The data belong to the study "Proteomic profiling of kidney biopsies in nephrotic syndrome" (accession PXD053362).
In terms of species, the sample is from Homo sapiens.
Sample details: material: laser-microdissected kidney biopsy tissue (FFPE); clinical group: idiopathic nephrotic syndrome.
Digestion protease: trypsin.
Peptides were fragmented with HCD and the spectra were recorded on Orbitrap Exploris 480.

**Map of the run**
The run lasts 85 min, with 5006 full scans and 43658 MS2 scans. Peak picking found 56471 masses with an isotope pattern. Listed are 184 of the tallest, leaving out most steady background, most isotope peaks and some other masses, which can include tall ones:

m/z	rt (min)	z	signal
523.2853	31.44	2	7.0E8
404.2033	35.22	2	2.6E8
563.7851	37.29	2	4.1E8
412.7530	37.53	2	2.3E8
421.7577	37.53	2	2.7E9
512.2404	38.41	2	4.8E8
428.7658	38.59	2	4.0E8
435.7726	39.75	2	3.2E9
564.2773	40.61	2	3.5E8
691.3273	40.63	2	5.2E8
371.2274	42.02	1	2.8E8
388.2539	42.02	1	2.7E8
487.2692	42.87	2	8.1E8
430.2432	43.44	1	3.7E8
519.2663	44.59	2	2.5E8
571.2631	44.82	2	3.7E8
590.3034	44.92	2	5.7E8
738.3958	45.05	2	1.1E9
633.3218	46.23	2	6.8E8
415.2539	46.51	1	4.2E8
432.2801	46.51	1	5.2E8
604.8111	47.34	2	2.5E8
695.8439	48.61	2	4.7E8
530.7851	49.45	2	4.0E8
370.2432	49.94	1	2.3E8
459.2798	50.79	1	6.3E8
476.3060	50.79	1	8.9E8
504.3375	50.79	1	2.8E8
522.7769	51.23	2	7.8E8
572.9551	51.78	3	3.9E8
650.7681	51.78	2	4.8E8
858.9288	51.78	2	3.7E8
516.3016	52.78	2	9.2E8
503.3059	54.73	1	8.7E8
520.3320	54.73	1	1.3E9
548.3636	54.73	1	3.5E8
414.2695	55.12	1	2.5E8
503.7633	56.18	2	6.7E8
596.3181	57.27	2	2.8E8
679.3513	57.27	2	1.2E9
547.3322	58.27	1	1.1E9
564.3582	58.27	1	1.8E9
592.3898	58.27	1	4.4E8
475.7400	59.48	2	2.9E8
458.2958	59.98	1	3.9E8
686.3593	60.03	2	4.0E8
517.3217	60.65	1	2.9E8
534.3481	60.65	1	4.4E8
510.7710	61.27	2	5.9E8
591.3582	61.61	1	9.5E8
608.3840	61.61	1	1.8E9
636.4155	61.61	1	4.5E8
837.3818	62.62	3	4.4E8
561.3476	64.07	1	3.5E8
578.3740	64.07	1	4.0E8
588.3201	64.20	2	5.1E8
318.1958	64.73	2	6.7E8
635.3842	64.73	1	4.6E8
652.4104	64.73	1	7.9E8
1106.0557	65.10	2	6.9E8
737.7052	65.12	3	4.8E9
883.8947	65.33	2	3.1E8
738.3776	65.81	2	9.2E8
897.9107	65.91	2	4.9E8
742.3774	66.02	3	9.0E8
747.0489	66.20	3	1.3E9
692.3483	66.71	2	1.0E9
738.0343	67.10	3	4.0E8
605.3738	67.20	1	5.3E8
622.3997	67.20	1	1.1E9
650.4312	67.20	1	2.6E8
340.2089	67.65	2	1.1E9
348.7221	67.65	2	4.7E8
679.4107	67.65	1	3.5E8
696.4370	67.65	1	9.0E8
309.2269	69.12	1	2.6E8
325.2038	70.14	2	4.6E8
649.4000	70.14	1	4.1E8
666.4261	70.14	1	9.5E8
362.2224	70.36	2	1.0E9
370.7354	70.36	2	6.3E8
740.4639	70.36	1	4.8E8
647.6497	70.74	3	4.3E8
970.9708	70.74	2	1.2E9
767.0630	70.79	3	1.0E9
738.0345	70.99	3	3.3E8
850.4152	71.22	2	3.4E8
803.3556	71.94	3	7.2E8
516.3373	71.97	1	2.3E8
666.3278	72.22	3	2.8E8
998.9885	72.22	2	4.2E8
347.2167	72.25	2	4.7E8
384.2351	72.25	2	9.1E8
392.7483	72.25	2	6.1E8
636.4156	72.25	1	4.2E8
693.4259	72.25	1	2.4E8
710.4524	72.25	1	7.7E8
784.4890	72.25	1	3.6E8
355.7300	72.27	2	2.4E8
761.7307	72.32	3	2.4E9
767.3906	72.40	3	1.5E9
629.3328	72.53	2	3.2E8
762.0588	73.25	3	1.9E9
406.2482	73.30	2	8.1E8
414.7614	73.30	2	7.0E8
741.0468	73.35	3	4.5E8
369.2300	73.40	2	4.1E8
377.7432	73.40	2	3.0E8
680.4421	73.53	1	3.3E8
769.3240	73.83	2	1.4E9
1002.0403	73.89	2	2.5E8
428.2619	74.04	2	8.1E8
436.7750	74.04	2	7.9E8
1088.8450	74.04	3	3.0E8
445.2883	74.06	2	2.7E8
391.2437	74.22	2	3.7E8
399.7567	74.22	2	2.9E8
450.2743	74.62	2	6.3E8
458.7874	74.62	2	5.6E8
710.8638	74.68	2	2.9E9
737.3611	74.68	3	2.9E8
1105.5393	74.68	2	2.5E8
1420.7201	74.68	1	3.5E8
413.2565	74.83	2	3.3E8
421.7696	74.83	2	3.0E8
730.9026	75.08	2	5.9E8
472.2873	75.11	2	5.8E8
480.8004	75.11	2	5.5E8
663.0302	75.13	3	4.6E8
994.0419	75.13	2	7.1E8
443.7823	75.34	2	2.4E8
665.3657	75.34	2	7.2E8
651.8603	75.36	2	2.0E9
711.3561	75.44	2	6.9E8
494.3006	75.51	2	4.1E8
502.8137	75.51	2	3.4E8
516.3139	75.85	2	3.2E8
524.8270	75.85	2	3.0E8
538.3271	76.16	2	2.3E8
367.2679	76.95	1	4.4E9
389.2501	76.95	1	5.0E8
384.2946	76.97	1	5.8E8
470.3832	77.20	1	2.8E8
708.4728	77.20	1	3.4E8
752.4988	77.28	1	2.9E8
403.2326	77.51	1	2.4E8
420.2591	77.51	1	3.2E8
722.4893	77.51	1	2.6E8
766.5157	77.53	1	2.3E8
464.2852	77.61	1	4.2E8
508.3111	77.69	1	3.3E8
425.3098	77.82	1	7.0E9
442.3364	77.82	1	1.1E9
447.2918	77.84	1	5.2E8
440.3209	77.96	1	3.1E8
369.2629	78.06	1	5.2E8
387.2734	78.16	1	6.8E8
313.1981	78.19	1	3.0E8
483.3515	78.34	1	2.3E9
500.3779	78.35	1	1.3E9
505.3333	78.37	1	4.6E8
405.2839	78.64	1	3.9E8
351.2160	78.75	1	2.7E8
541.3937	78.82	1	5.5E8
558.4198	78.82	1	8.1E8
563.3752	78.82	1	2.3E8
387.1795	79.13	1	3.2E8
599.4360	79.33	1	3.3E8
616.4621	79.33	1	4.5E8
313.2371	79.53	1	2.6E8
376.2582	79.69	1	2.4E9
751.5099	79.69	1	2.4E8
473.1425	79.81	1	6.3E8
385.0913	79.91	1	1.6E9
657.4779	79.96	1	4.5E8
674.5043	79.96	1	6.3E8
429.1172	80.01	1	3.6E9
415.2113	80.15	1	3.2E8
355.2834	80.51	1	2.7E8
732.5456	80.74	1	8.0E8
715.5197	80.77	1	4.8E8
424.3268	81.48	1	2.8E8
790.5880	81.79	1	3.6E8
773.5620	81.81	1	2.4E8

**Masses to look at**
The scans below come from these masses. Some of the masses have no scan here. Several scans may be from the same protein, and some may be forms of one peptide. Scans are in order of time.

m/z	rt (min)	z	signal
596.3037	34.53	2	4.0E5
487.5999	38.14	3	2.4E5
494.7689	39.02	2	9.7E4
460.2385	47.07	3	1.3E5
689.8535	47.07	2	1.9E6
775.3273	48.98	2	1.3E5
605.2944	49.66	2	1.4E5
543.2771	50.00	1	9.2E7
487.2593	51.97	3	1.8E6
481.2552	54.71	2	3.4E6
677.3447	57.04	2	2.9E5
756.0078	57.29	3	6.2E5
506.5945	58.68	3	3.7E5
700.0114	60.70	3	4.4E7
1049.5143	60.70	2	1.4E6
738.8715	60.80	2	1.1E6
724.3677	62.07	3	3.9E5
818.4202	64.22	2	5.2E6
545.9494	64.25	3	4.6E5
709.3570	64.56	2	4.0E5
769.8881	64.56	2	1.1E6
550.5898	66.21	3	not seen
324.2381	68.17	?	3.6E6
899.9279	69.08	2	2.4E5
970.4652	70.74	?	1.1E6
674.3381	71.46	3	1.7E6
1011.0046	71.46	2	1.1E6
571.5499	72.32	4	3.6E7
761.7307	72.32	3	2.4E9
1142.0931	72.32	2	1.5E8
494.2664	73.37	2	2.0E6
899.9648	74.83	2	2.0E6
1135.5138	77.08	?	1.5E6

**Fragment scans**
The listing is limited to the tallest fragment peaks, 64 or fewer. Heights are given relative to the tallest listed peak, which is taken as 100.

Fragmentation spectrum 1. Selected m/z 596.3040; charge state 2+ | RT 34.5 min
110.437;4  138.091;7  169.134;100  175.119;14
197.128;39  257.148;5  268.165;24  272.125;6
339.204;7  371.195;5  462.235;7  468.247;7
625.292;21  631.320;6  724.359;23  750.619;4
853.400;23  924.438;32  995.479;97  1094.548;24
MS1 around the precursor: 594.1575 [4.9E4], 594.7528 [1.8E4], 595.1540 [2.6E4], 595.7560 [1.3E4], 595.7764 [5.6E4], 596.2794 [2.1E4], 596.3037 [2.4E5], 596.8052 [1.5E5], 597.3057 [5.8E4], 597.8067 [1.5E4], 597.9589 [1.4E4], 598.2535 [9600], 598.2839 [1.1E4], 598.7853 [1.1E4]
Sequence: PVAAEVYGTER
Assignment confidence: very high, 99%
Fragment ions: 169.134 a2; 175.119 y1; 197.128 b2; 268.165 b3; 272.125 AAE internal; 339.204 b4; 371.195 VAAE internal; 462.235 y4; 468.247 b5; 625.292 y5; 724.359 y6; 853.400 y7; 924.438 y8; 995.479 y9; 1094.548 y10

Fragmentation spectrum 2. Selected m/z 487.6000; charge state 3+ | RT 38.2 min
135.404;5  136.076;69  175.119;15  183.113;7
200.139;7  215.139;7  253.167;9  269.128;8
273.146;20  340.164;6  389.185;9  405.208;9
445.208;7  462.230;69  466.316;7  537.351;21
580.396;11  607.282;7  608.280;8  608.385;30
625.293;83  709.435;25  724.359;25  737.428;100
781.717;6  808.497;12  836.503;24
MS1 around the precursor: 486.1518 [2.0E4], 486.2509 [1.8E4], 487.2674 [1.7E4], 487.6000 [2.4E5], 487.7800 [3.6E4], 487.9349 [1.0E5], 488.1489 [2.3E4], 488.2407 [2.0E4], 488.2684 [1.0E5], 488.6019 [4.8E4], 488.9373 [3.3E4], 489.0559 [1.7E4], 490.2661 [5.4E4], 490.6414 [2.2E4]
Compared with scan 1, the neutral mass is about 269.18 Da heavier. The peaks in common include that scan's y1, y4, y5 and y6. Moved by the same mass: that scan's b2 to 466.316 (b4 here), b3 to 537.351 (b5 here), b4 to 608.385 (b6 here), b5 to 737.428 (b7 here).
Sequence: LRPVAAEVYGTER
Assignment confidence: very high, 99%
Fragment ions: 136.076 imm. Y; 175.119 y1; 253.167 b2-NH3; 405.208 y3; 445.208 y4-NH3; 462.230 y4; 466.316 b4; 537.351 b5; 580.396 a6; 607.282 y5-H2O; 608.385 b6; 625.293 y5; 709.435 a7; 724.359 y6; 737.428 b7; 836.503 b8

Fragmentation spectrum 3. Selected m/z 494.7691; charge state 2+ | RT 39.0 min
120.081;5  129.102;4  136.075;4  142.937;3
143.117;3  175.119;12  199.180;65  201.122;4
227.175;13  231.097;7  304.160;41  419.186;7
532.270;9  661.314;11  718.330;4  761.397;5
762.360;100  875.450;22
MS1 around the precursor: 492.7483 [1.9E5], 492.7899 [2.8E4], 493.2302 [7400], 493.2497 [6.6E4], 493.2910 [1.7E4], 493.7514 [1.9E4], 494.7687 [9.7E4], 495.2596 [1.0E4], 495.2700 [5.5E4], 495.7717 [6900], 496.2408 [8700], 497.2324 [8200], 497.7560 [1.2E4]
Sequence: IITELDER
Assignment confidence: very high, 99%
Fragment ions: 175.119 y1; 199.180 a2; 227.175 b2; 231.097 TE internal; 304.160 y2; 419.186 y3; 532.270 y4; 661.314 y5; 762.360 y6; 875.450 y7

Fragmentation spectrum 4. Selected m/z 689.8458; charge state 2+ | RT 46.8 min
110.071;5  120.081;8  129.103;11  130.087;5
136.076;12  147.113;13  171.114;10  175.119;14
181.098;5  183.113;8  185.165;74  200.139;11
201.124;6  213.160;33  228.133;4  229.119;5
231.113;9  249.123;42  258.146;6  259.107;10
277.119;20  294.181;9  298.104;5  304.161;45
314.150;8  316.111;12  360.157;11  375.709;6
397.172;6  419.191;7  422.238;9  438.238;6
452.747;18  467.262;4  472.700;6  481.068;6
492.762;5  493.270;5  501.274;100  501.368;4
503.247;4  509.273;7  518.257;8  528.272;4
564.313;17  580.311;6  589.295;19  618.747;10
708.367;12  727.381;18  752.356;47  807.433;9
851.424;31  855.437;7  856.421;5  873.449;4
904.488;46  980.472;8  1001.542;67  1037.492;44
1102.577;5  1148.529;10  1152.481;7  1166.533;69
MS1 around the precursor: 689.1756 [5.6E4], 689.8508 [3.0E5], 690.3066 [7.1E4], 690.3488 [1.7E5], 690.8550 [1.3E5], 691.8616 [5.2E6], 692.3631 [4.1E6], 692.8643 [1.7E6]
Sequence: LVEGEVYAVDER
Assignment confidence: very high, 99%
Fragment ions: 136.076 imm. Y; 171.114 AV internal; 175.119 y1; 185.165 a2; 201.124 VE-CO internal; 213.160 b2; 229.119 VE internal; 304.161 y2; 419.191 y3; 518.257 y4; 528.272 b5; 589.295 y5; 752.356 y6; 851.424 y7; 980.472 y8; 1037.492 y9; 1148.529 y10-H2O; 1166.533 y10
Looks chimeric with: EFTPPVQAAYQK (2+), giving 147.113 y1; 277.119 b2; 438.238 y3; 509.273 y4; 580.311 y5; 708.367 y6; 807.433 y7; 904.488 y8; 1001.542 y9

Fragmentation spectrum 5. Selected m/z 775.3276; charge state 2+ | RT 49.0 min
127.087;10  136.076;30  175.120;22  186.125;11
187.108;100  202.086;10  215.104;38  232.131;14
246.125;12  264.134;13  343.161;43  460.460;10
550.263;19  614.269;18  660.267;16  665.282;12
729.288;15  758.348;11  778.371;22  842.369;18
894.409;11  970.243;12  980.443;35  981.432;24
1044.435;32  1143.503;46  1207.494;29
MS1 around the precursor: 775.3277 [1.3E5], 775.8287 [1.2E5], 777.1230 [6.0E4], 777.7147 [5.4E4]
Sequence: DVQYSDIDYM[Oxidation]ER
Assignment confidence: very high, 99%
Fragment ions: 136.076 imm. Y; 175.120 y1; 187.108 a2; 215.104 b2; 343.161 b3; 550.263 y4-CH4SO; 614.269 y4; 729.288 y5; 778.371 y6-CH4SO; 842.369 y6; 1044.435 y8; 1143.503 y9-CH4SO; 1207.494 y9

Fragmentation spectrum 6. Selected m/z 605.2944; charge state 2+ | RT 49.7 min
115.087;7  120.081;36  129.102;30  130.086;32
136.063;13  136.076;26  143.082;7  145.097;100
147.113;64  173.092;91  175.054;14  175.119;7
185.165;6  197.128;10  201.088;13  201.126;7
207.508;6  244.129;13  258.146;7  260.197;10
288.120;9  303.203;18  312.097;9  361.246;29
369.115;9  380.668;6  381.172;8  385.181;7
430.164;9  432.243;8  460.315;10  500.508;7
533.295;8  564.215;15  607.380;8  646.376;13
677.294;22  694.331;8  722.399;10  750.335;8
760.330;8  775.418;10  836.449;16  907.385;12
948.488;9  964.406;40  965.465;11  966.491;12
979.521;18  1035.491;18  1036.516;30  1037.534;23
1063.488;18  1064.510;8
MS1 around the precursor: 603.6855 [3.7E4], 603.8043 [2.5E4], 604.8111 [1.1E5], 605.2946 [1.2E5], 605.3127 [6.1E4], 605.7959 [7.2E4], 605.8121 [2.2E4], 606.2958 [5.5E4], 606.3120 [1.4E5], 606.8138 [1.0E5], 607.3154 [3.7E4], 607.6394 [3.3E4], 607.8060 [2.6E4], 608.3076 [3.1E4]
Sequence: M[Oxidation]T[Dehydrated]GFELTEGVK
Assignment confidence: high, 90%
Fragment ions: 120.081 imm. F; 129.102 y1-H2O; 130.086 y1-NH3; 147.113 y1; 258.146 y5-H2O++; 288.120 TEG internal; 303.203 y3; 432.243 y4; 533.295 y5; 564.215 b5; 646.376 y6; 677.294 b6; 760.330 b7-H2O; 775.418 y7; 907.385 b8; 964.406 b9; 979.521 y9; 1063.488 b10

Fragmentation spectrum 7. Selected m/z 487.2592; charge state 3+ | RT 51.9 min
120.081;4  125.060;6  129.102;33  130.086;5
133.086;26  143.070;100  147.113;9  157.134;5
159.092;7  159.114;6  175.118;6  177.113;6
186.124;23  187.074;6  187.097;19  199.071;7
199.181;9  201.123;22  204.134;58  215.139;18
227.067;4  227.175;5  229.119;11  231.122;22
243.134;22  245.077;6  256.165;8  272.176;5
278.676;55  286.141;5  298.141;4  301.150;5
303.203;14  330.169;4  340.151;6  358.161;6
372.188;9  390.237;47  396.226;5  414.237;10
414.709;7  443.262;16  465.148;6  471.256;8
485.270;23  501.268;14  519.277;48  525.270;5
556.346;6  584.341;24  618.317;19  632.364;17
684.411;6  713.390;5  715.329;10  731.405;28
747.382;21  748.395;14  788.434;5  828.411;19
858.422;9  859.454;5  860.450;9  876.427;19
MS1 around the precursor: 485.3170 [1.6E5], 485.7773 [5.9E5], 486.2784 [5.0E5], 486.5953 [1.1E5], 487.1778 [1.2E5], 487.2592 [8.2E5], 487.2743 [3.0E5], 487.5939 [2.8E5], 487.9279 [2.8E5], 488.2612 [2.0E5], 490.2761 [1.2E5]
Sequence: LGKDAVEDLESVGK
Assignment confidence: very high, 99%
Fragment ions: 129.102 y1-H2O; 130.086 y1-NH3; 147.113 y1; 186.124 y2-H2O; 204.134 y2; 286.141 DAV internal; 301.150 GKD internal; 303.203 y3; 330.169 LES internal; 340.151 EDL-H2O internal; 358.161 EDL internal; 372.188 GKDA internal; 390.237 y4; 396.226 b4-H2O; 414.237 b4; 414.709 b8++; 471.256 b9++; 485.270 b5; 501.268 y5-H2O; 519.277 y5; 556.346 a6; 584.341 b6; 632.364 y6; 713.390 b7; 747.382 y7; 828.411 b8; 858.422 y8-H2O; 876.427 y8

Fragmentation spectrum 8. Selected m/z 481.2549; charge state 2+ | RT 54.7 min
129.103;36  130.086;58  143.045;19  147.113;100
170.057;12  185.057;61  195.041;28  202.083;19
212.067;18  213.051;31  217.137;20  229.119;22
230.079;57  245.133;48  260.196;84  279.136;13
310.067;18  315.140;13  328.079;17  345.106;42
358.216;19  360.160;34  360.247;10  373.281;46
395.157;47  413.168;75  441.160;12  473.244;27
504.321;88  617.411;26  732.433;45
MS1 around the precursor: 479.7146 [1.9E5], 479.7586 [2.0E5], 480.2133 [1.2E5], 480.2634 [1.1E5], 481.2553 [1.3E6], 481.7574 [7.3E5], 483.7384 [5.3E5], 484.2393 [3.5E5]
Sequence: DNDIMLIK
Assignment confidence: very high, 99%
Fragment ions: 129.103 y1-H2O; 130.086 y1-NH3; 147.113 y1; 202.083 a2; 212.067 b2-H2O; 213.051 b2-NH3; 217.137 IM-CO internal; 229.119 DI internal; 230.079 b2; 245.133 IM internal; 260.196 y2; 328.079 b3-NH3; 345.106 b3; 358.216 IML internal; 360.160 DIM internal; 373.281 y3; 441.160 b4-NH3; 473.244 DIML internal; 504.321 y4; 617.411 y5; 732.433 y6

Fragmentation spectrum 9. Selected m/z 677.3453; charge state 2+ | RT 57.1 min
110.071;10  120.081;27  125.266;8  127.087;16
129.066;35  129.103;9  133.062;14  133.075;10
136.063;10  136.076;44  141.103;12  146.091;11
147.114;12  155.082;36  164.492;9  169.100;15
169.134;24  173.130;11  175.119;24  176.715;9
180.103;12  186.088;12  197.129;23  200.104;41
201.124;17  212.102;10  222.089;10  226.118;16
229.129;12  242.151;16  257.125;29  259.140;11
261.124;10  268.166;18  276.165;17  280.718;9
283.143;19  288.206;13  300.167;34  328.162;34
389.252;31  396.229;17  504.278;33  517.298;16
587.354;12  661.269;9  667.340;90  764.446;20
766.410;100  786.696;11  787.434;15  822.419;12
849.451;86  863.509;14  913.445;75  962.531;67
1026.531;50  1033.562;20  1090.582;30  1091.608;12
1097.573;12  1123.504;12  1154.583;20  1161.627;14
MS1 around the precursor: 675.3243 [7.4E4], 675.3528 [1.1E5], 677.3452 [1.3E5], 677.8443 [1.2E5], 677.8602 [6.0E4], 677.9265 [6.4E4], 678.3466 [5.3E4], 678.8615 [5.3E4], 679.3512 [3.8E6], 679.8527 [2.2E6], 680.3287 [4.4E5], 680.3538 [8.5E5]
Sequence: GAAGALM[Oxidation]VYDITR
Assignment confidence: very high, 99%
Fragment ions: 129.066 b2; 136.076 imm. Y; 175.119 y1; 200.104 b3; 229.129 a4; 242.151 GAL internal; 257.125 b4; 259.140 y2-NH3; 276.165 y2; 300.167 a5; 328.162 b5; 389.252 y3; 504.278 y4; 667.340 y5; 766.410 y6; 849.451 y7-CH4SO; 913.445 y7; 962.531 y8-CH4SO; 1026.531 y8; 1033.562 y9-CH4SO; 1097.573 y9; 1154.583 y10; 1161.627 y11-CH4SO

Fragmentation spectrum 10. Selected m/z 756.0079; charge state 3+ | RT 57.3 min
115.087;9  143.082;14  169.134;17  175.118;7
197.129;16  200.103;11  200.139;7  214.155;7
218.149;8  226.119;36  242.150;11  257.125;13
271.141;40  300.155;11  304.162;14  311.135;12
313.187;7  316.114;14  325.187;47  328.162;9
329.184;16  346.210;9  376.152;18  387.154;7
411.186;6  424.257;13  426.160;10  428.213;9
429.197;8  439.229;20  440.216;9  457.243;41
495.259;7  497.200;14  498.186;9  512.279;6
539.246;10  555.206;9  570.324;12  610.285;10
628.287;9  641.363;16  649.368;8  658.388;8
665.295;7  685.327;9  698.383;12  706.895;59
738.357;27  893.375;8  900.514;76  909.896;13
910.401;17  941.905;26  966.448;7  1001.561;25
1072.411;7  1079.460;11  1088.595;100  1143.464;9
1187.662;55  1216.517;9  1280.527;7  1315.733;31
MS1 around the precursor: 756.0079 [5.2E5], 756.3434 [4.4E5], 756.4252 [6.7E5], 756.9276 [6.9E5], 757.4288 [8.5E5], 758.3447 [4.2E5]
Sequence: AAQLPYDVQHADIDYM[Oxidation]DER
Assignment confidence: high, 90%
Fragment ions: 115.087 a2; 143.082 b2; 175.118 y1; 271.141 b3; 304.162 y2; 893.375 y14++; 909.896 y15-CH4SO++; 910.401 y15-CH4SO++ iso1; 941.905 y15++; 1079.460 y9-CH4SO; 1143.464 y9; 1216.517 y10-CH4SO; 1280.527 y10
Looks chimeric with: VPQVSTPTLVEVSR (2+), giving 197.129 b2; 325.187 b3; 424.257 b4; 900.514 y8; 1001.561 y9; 1088.595 y10; 1187.662 y11

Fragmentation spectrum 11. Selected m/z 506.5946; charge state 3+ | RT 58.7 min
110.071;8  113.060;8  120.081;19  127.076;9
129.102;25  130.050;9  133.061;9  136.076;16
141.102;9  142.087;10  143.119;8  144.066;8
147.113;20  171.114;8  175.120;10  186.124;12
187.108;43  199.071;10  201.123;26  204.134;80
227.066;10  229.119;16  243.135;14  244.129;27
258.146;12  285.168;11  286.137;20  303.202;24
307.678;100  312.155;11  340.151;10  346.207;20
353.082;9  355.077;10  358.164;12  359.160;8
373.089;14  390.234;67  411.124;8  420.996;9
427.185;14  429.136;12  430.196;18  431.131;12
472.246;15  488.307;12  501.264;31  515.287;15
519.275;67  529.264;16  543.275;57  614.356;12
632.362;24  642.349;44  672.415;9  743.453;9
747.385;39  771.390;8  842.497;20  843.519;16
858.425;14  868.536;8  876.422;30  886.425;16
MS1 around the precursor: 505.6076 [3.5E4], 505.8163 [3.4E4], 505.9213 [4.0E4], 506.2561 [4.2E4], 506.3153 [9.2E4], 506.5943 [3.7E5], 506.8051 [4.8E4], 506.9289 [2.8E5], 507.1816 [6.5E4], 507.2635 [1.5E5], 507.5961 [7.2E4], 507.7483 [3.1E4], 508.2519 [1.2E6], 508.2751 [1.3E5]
Against scan 7, the neutral mass is about 58.01 Da heavier. Shared peaks include that scan's y1, y2, y3, y4, y5, y6, y7 and y8. Shifted by that mass: that scan's b4 to 472.246, b5 to 543.275, b6 to 642.349, b7 to 771.390, b8 to 886.425.
Sequence: LGK[Carboxymethyl]DAVEDLESVGK
Assignment confidence: moderate, 65%
Fragment ions: 129.102 y1-H2O; 143.119 a2; 147.113 y1; 171.114 b2; 186.124 y2-H2O; 187.108 y2-NH3; 201.123 VE-CO internal; 204.134 y2; 229.119 VE internal; 243.135 LE internal; 244.129 GK[Carboxymethyl] internal; 303.202 y3; 307.678 y6-H2O++; 390.234 y4; 430.196 GK[Carboxymethyl]DA internal; 472.246 b4; 501.264 y5-H2O; 519.275 y5; 543.275 b5; 614.356 y6-H2O; 632.362 y6; 642.349 b6; 747.385 y7; 771.390 b7; 858.425 y8-H2O; 876.422 y8; 886.425 b8

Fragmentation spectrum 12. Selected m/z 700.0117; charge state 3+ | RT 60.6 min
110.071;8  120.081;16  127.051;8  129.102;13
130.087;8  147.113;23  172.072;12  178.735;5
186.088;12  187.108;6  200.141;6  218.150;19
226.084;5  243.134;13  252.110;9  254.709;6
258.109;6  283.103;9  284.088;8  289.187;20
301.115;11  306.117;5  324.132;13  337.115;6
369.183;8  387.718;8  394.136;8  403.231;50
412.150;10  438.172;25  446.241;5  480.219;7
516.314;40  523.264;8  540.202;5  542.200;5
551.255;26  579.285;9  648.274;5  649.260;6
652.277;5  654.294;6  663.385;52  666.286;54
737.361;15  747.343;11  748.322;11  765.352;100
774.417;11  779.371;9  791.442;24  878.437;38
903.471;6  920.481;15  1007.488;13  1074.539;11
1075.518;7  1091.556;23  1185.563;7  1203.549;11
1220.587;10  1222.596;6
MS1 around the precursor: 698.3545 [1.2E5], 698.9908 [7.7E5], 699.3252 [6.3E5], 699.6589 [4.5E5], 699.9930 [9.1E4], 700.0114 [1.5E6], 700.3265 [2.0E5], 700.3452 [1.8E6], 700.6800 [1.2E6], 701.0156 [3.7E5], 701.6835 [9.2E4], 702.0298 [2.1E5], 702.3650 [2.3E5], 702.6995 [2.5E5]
Sequence: GEHNIDVLEGNEQFINAAK
Assignment confidence: very high, 99%
Fragment ions: 110.071 imm. H; 120.081 imm. F; 129.102 y1-H2O; 130.087 y1-NH3; 147.113 y1; 172.072 GN internal; 186.088 NA internal; 200.141 y2-H2O; 218.150 y2; 243.134 LE internal; 252.110 HN internal; 258.109 EQ internal; 283.103 EGN-H2O internal; 289.187 y3; 301.115 EGN internal; 306.117 b3-H2O; 324.132 b3; 387.718 y7-NH3++; 403.231 y4; 438.172 b4; 446.241 FINA internal; 480.219 HNID internal; 516.314 y5; 523.264 a5; 551.255 b5; 648.274 b6-H2O; 649.260 b6-NH3; 654.294 b12++; 663.385 y6; 666.286 b6; 737.361 a7; 747.343 b7-H2O; 748.322 b7-NH3; 765.352 b7; 774.417 y7-NH3; 791.442 y7; 878.437 b8; 903.471 y8-NH3; 920.481 y8; 1007.488 b9; 1074.539 y10-NH3; 1091.556 y10; 1203.549 y11-NH3; 1220.587 y11

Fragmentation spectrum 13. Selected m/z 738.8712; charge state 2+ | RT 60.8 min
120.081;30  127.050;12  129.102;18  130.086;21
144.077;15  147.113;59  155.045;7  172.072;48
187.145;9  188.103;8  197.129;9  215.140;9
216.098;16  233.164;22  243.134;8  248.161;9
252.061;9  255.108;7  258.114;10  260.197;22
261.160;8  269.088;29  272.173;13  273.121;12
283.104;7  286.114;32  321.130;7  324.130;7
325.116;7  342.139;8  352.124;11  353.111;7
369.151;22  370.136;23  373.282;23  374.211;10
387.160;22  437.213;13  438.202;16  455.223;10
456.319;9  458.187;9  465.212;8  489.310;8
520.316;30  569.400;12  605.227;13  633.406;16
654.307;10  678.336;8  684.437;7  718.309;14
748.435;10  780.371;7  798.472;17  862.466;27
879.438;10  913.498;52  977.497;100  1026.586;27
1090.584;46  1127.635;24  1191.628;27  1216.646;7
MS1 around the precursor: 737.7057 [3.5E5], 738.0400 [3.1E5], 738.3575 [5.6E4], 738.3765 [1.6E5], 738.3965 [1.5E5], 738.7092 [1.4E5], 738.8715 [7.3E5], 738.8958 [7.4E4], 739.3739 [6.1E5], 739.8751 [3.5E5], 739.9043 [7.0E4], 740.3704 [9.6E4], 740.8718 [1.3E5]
Against scan 8, the neutral mass is about 515.23 Da heavier. Shared peaks include scan 8's y1, y2 and y3.
Sequence: NGNTLDNDIM[Oxidation]LIK
Assignment confidence: very high, 99%
Fragment ions: 129.102 y1-H2O; 130.086 y1-NH3; 144.077 a2; 147.113 y1; 155.045 b2-NH3; 172.072 b2; 187.145 TL-CO internal; 188.103 NT-CO internal; 197.129 TL-H2O internal; 215.140 TL internal; 216.098 NT internal; 255.108 GNT-H2O internal; 260.197 y2; 269.088 b3-NH3; 273.121 GNT internal; 286.114 b3; 369.151 b4-H2O; 370.136 b4-NH3; 373.282 y3; 374.211 IM[Oxidation]L internal; 387.160 b4; 456.319 y4-CH4SO; 458.187 LDND internal; 520.316 y4; 569.400 y5-CH4SO; 633.406 y5; 748.435 y6; 798.472 y7-CH4SO; 862.466 y7; 913.498 y8-CH4SO; 977.497 y8; 1026.586 y9-CH4SO; 1090.584 y9; 1127.635 y10-CH4SO; 1191.628 y10

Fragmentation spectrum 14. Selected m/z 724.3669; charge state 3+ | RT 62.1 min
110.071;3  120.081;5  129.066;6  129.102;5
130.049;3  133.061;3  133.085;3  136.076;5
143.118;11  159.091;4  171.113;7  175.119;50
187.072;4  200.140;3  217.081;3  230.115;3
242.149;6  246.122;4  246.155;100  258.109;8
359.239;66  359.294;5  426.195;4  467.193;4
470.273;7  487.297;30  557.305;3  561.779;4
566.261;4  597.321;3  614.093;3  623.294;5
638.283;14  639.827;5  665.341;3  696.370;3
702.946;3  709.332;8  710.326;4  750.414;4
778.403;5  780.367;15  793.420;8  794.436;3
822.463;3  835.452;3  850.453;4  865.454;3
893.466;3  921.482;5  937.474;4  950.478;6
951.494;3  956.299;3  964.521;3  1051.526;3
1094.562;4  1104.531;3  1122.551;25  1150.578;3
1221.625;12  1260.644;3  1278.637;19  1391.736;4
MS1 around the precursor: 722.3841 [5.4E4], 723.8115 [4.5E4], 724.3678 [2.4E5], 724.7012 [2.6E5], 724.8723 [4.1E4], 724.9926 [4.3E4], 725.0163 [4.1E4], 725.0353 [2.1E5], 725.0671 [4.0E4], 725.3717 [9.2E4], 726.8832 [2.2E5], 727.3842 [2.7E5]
Sequence: AGESVLVHGASGGVGLAAC[Trioxidation]QIAR
Assignment confidence: high, 90%
Fragment ions: 110.071 imm. H; 129.066 b2; 143.118 GL-CO internal; 171.113 GL internal; 175.119 y1; 187.072 GE internal; 217.081 ES internal; 230.115 a3; 242.149 QI internal; 246.155 y2; 258.109 b3; 359.239 y3; 426.195 b5-H2O; 470.273 y4-NH3; 487.297 y4; 561.779 b13++; 638.283 y5; 639.827 b15++; 696.370 b16++; 709.332 y6; 780.367 y7; 793.420 b8; 850.453 b9; 893.466 y8; 921.482 b10; 950.478 y9; 1094.562 a13; 1104.531 b13-H2O; 1122.551 b13; 1221.625 b14; 1260.644 b15-H2O; 1278.637 b15; 1391.736 b16

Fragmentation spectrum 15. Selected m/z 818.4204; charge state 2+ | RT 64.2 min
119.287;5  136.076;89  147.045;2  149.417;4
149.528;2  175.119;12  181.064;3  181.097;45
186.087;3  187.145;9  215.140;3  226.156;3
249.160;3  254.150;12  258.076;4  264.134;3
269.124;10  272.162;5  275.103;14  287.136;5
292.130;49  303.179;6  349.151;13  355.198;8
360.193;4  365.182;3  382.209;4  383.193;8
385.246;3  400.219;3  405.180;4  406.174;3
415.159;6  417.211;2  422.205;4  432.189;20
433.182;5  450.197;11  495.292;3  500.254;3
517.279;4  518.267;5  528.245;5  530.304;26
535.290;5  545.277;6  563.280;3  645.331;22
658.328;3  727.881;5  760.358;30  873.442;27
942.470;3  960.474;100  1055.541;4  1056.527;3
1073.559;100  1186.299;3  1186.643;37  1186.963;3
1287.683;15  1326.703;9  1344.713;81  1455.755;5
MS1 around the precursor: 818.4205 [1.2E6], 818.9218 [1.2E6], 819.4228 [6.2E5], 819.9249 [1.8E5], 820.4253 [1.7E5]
Sequence: YQGTILSIDDNLQR
Assignment confidence: very high, 99%
Fragment ions: 136.076 imm. Y; 175.119 y1; 186.087 QG internal; 187.145 TI-CO internal; 215.140 TI internal; 254.150 GTI-H2O internal; 264.134 a2; 269.124 QGT-H2O internal; 272.162 GTI internal; 275.103 b2-NH3; 287.136 QGT internal; 292.130 b2; 303.179 y2; 349.151 b3; 385.246 GTIL internal; 400.219 QGTI internal; 422.205 a4; 432.189 b4-H2O; 450.197 b4; 530.304 y4; 535.290 a5; 545.277 b5-H2O; 563.280 b5; 645.331 y5; 727.881 y13-H2O++; 760.358 y6; 873.442 y7; 942.470 y8-H2O; 960.474 y8; 1055.541 y9-H2O; 1056.527 y9-NH3; 1073.559 y9; 1186.643 y10; 1287.683 y11; 1326.703 y12-H2O; 1344.713 y12; 1455.755 y13-NH3

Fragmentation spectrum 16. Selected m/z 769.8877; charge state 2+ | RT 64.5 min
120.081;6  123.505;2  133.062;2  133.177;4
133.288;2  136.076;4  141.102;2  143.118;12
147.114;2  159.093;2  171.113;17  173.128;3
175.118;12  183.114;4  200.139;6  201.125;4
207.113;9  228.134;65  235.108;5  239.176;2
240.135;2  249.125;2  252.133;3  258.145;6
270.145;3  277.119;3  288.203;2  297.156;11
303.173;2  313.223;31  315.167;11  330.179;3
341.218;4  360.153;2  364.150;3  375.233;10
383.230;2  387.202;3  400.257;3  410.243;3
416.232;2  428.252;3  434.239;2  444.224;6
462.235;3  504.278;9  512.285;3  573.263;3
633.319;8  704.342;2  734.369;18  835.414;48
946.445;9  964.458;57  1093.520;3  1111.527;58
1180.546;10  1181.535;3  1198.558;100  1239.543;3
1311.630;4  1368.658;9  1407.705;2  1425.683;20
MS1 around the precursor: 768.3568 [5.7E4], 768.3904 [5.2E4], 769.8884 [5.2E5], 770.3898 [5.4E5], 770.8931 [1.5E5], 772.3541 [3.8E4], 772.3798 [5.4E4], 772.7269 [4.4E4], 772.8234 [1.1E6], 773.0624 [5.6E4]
Sequence: IGGLSFETTEESLR
Assignment confidence: very high, 99%
Fragment ions: 120.081 imm. F; 143.118 a2; 171.113 b2; 173.128 LS-CO internal; 175.118 y1; 183.114 LS-H2O internal; 200.139 a3; 201.125 LS internal; 207.113 SF-CO internal; 228.134 b3; 235.108 SF internal; 240.135 GLS-H2O internal; 249.125 FE-CO internal; 258.145 GLS internal; 277.119 FE internal; 288.203 y2; 313.223 a4; 315.167 GGLS internal; 341.218 b4; 364.150 SFE internal; 375.233 y3; 400.257 a5; 410.243 b5-H2O; 428.252 b5; 504.278 y4; 633.319 y5; 704.342 y13-H2O++; 734.369 y6; 835.414 y7; 946.445 y8-H2O; 964.458 y8; 1093.520 y9-H2O; 1111.527 y9; 1180.546 y10-H2O; 1181.535 y10-NH3; 1198.558 y10; 1311.630 y11; 1368.658 y12; 1425.683 y13

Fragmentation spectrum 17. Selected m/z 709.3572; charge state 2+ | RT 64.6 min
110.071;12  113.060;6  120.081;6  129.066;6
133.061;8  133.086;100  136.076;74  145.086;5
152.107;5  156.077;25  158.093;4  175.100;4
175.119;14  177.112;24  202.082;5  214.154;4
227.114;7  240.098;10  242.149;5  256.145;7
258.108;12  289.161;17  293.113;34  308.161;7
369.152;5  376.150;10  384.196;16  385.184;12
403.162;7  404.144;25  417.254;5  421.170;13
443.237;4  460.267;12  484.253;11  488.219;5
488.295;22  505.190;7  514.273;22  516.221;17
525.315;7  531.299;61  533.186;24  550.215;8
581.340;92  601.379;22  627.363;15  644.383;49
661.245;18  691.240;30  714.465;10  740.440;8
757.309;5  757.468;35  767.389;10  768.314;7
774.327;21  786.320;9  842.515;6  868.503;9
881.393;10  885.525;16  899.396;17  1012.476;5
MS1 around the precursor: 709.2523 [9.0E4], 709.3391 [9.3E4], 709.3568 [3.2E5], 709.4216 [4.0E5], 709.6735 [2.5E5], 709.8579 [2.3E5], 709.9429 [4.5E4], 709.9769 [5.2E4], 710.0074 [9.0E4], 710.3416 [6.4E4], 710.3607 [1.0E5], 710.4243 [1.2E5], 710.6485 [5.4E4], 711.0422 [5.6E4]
Sequence: QEYQAGPLELNR
Assignment confidence: very high, 98%
Fragment ions: 136.076 imm. Y; 158.093 y1-NH3; 175.119 y1; 240.098 b2-H2O; 258.108 b2; 289.161 y2; 403.162 b3-H2O; 404.144 b3-NH3; 421.170 b3; 531.299 y4; 644.383 y5; 757.309 b7-NH3; 774.327 b7

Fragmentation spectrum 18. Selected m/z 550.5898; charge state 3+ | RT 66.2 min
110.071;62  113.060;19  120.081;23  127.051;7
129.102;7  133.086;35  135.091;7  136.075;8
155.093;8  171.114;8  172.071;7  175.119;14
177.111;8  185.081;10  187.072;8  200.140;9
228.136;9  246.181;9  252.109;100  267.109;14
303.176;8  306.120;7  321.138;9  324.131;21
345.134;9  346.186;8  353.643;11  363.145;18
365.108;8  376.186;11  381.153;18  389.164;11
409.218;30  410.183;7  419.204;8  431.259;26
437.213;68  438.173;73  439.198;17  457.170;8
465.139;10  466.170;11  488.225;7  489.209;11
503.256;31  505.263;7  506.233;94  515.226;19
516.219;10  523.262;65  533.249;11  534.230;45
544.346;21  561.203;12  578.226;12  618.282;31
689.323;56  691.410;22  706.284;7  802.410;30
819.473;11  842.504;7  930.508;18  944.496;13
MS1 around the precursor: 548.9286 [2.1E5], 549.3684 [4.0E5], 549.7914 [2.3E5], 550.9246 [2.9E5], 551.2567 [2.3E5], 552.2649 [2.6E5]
Sequence: QC[Trioxidation]ANLQAAIADAEQR
Assignment confidence: high, 85%
Fragment ions: 175.119 y1; 303.176 y2; 465.139 b4; 503.256 y4; 561.203 b5-NH3; 578.226 b5; 618.282 y5; 689.323 y6; 706.284 b6; 802.410 y7; 944.496 y9

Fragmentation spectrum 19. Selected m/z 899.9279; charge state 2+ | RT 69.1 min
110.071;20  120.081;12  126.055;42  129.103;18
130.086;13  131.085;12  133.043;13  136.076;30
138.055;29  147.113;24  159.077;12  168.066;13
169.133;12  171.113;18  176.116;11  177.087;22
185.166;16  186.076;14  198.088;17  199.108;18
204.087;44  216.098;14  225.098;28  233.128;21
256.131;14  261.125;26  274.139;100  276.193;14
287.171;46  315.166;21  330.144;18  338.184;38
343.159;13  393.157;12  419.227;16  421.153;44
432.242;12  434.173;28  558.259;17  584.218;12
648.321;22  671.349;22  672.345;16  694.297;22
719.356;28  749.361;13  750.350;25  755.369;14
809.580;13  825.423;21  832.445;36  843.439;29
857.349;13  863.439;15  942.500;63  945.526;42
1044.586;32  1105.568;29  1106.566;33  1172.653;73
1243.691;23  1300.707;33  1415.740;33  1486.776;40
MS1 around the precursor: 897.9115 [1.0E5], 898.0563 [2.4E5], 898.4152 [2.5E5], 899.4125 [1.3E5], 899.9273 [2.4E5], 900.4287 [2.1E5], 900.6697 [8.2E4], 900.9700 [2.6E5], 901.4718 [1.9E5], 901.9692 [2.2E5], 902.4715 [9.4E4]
Sequence: SHLYGITAVYPYC[Carbamidomethyl]PTG
Assignment confidence: very high, 99%
Fragment ions: 110.071 imm. H; 133.043 imm. C(cam); 136.076 imm. Y; 159.077 y2-H2O; 177.087 y2; 225.098 b2; 256.131 y3-H2O; 274.139 y3; 338.184 b3; 421.153 PYC[Carbamidomethyl] internal; 434.173 y4; 558.259 b5; 584.218 YPYC[Carbamidomethyl] internal; 671.349 b6; 694.297 y6; 825.423 b8-H2O; 843.439 b8; 857.349 y7; 942.500 b9; 1105.568 b10; 1106.566 b10 iso1

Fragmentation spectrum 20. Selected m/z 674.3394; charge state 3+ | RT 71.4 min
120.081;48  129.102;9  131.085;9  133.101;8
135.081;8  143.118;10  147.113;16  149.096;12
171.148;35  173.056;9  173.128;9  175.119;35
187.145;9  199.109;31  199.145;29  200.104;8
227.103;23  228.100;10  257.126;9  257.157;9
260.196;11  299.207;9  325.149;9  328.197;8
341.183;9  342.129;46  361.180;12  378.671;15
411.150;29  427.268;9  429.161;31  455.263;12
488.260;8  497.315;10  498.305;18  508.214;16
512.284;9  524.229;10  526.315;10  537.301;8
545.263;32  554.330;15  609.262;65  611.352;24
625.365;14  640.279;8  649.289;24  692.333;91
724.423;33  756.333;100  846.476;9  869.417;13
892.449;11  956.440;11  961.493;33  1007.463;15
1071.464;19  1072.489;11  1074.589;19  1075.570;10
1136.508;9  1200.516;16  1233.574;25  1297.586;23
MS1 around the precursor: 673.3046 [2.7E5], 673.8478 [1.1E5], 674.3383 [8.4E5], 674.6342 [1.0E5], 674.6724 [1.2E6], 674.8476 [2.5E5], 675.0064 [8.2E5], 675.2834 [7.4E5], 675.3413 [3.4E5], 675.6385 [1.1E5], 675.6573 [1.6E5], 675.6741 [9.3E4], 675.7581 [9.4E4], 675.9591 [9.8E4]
Sequence: VVAQGVGIPEDSIFTM[Oxidation]ADR
Assignment confidence: very high, 99%
Fragment ions: 120.081 imm. F; 171.148 a2; 175.119 y1; 199.109 PE-CO internal; 199.145 b2; 200.104 AQ internal; 227.103 PE internal; 257.126 AQG internal; 342.129 PED internal; 361.180 y3; 378.671 y6++; 427.268 a5; 429.161 PEDS internal; 455.263 b5; 508.214 y4; 537.301 b6-NH3; 545.263 y5-CH4SO; 554.330 b6; 609.262 y5; 611.352 b7; 640.279 y11-H2O++; 649.289 y11++; 692.333 y6-CH4SO; 724.423 b8; 756.333 y6; 869.417 y7; 892.449 y8-CH4SO; 956.440 y8; 1071.464 y9; 1200.516 y10; 1233.574 y11-CH4SO; 1297.586 y11

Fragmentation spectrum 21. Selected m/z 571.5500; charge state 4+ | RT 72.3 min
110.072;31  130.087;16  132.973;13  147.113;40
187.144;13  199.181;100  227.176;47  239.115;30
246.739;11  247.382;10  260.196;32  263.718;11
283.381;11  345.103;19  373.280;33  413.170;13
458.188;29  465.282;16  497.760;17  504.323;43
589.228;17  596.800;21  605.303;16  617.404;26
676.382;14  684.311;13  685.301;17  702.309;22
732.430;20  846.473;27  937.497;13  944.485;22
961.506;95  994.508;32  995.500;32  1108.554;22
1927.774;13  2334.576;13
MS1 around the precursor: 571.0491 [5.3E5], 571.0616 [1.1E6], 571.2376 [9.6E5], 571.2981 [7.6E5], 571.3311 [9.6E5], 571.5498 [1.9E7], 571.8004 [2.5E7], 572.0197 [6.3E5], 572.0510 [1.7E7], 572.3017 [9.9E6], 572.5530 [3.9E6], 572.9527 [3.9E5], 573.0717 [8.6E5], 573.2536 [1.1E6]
Compared with scan 8, the neutral mass is about 1321.68 Da heavier. The peaks in common include scan 8's y1, y2, y3, y4, y5 and y6.
Sequence: IITHPNFNGNTLDNDIMLIK
Assignment confidence: very high, 99%
Fragment ions: 110.072 imm. H; 130.087 y1-NH3; 147.113 y1; 187.144 y3++; 199.181 a2; 227.176 b2; 239.115 TH internal; 260.196 y2; 345.103 DND internal; 373.280 y3; 458.188 LDND internal; 465.282 b4; 497.760 b9++; 504.323 y4; 605.303 b11++; 617.404 y5; 676.382 b6; 732.430 y6; 846.473 y7; 937.497 b8; 944.485 y8-NH3; 961.506 y8; 994.508 b9; 1108.554 b10

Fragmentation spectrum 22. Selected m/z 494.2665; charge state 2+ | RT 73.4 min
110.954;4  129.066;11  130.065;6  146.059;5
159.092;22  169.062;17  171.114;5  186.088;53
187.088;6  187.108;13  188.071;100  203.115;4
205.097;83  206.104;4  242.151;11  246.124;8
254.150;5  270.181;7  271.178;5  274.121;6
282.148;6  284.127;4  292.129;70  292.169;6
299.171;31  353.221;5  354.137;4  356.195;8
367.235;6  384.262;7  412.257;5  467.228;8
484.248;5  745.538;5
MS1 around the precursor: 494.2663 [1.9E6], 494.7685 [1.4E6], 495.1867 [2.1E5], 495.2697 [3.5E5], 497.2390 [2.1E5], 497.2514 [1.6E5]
Sequence: GQLQGIVSW
Assignment confidence: moderate, 80%
Also possible: GQLQGLVSW (very low, 15%)
I/L variants: identical fragment masses.
Fragment ions (best match): 159.092 imm. W; 169.062 b2-NH3; 171.114 GI internal; 186.088 b2; 187.088 y1-H2O; 187.108 VS internal; 205.097 y1; 242.151 QL internal; 270.181 GIV internal; 271.178 a3; 274.121 y2-H2O; 282.148 b3-NH3; 292.129 y2; 299.171 b3; 412.257 LQGI internal; 467.228 b5-NH3; 484.248 b5

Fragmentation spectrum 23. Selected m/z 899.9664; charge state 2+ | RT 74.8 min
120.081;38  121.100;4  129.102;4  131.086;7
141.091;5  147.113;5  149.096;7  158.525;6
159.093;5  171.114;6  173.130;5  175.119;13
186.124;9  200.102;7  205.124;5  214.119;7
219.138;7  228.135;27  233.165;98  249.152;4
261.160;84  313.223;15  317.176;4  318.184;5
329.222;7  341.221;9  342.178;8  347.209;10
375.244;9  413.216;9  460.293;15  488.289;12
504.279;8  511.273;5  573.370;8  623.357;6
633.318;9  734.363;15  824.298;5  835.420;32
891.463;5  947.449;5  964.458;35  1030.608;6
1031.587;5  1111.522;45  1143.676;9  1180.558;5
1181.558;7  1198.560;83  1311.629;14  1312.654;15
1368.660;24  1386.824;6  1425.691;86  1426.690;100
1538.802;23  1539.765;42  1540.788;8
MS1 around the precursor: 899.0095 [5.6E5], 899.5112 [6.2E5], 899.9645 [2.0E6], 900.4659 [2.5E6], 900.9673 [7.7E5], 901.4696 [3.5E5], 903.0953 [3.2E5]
Against scan 16, the neutral mass is about 260.16 Da heavier. The peaks in common include that scan's y6, y7, y8, y9, y10, y11, y12 and y13. Moved by the same mass: that scan's b3 to 488.289 (b5 here).
Sequence: LFIGGLSFETTEESLR
Assignment confidence: very high, 99%
Fragment ions: 120.081 imm. F; 171.114 IG internal; 175.119 y1; 228.135 IGG internal; 233.165 a2; 261.160 b2; 318.184 FIG internal; 341.221 IGGL internal; 460.293 a5; 488.289 b5; 504.279 y4; 633.318 y5; 734.363 y6; 835.420 y7; 891.463 precursor-NH3++; 947.449 y8-NH3; 964.458 y8; 1111.522 y9; 1180.558 y10-H2O; 1198.560 y10; 1311.629 y11; 1368.660 y12; 1425.691 y13; 1426.690 y13 iso1

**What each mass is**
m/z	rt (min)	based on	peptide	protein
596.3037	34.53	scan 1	PVAAEVYGTER	LTF
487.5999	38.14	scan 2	LRPVAAEVYGTER	LTF
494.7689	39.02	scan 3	IITELDER	ATP6V1D
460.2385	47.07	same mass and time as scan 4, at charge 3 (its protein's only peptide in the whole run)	LVEGEVYAVDER	GGACT (rests on one peptide)
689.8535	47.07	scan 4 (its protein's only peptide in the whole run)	LVEGEVYAVDER	GGACT (rests on one peptide)
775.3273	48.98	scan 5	DVQYSDIDYM[Oxidation]ER	MGAM
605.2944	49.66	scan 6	M[Oxidation]T[Dehydrated]GFELTEGVK	DSG1, a contaminant
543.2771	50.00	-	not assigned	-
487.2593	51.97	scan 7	LGKDAVEDLESVGK	DCD, a contaminant
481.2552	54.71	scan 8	DNDIMLIK	Trypsin (P00761) of Sus scrofa, a contaminant
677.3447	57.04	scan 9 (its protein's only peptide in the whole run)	GAAGALM[Oxidation]VYDITR	RAB14 (rests on one peptide)
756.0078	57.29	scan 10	AAQLPYDVQHADIDYM[Oxidation]DER	MGAM
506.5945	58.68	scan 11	LGK[Carboxymethyl]DAVEDLESVGK (uncertain)	DCD, a contaminant, if the peptide is right
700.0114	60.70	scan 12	GEHNIDVLEGNEQFINAAK	Trypsin (P00761) of Sus scrofa, a contaminant
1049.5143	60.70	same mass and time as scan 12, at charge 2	GEHNIDVLEGNEQFINAAK	Trypsin (P00761) of Sus scrofa, a contaminant
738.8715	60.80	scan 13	NGNTLDNDIM[Oxidation]LIK	Trypsin (P00761) of Sus scrofa, a contaminant
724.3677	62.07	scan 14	AGESVLVHGASGGVGLAAC[Trioxidation]QIAR	CRYZ
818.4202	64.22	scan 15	YQGTILSIDDNLQR	DSG1, a contaminant
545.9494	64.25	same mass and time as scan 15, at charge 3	YQGTILSIDDNLQR	DSG1, a contaminant
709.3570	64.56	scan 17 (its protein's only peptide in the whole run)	QEYQAGPLELNR	MAN2B2 (rests on one peptide)
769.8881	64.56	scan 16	IGGLSFETTEESLR	HNRNPA2B1
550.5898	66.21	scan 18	QC[Trioxidation]ANLQAAIADAEQR	KRT6A (or a close relative), a contaminant
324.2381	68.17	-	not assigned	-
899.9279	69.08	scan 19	SHLYGITAVYPYC[Carbamidomethyl]PTG	NID2
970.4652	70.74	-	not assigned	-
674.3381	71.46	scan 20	VVAQGVGIPEDSIFTM[Oxidation]ADR	AMBP
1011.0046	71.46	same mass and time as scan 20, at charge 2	VVAQGVGIPEDSIFTM[Oxidation]ADR	AMBP
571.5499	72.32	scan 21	IITHPNFNGNTLDNDIMLIK	Trypsin (P00761) of Sus scrofa, a contaminant
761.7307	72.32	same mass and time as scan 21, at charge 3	IITHPNFNGNTLDNDIMLIK	Trypsin (P00761) of Sus scrofa, a contaminant
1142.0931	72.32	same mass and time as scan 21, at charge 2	IITHPNFNGNTLDNDIMLIK	Trypsin (P00761) of Sus scrofa, a contaminant
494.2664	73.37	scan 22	GQLQGIVSW (I or L uncertain)	Trypsin (P00761) of Sus scrofa (or a close relative), a contaminant
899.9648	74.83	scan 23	LFIGGLSFETTEESLR	HNRNPA2B1
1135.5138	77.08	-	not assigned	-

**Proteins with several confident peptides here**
- Scans 1 and 2: 2 peptides of Lactotransferrin (LTF, P02788). These scans cover residues 93-105 of its 710 residues.
- Scans 5 and 10: 2 peptides of Maltase-glucoamylase (MGAM, O43451). These scans cover residues 402-420 and 1274-1285 of its 2753 residues.
- Scans 6 and 15: 2 peptides of Desmoglein-1 (DSG1, Q02413), a common contaminant. These scans cover residues 460-473 and 651-661 of its 1049 residues.
- Scans 8, 12, 13, 21 and 22: 5 peptides of Trypsin (P00761, Sus scrofa), a common contaminant. These scans cover residues 59-97 and 193-201 of its 231 residues. 1 of the peptides could also come from a close relative.
- Scans 16 and 23: 2 peptides of Heterogeneous nuclear ribonucleoproteins A2/B1 (HNRNPA2B1, P22626). These scans cover residues 23-38 of its 353 residues.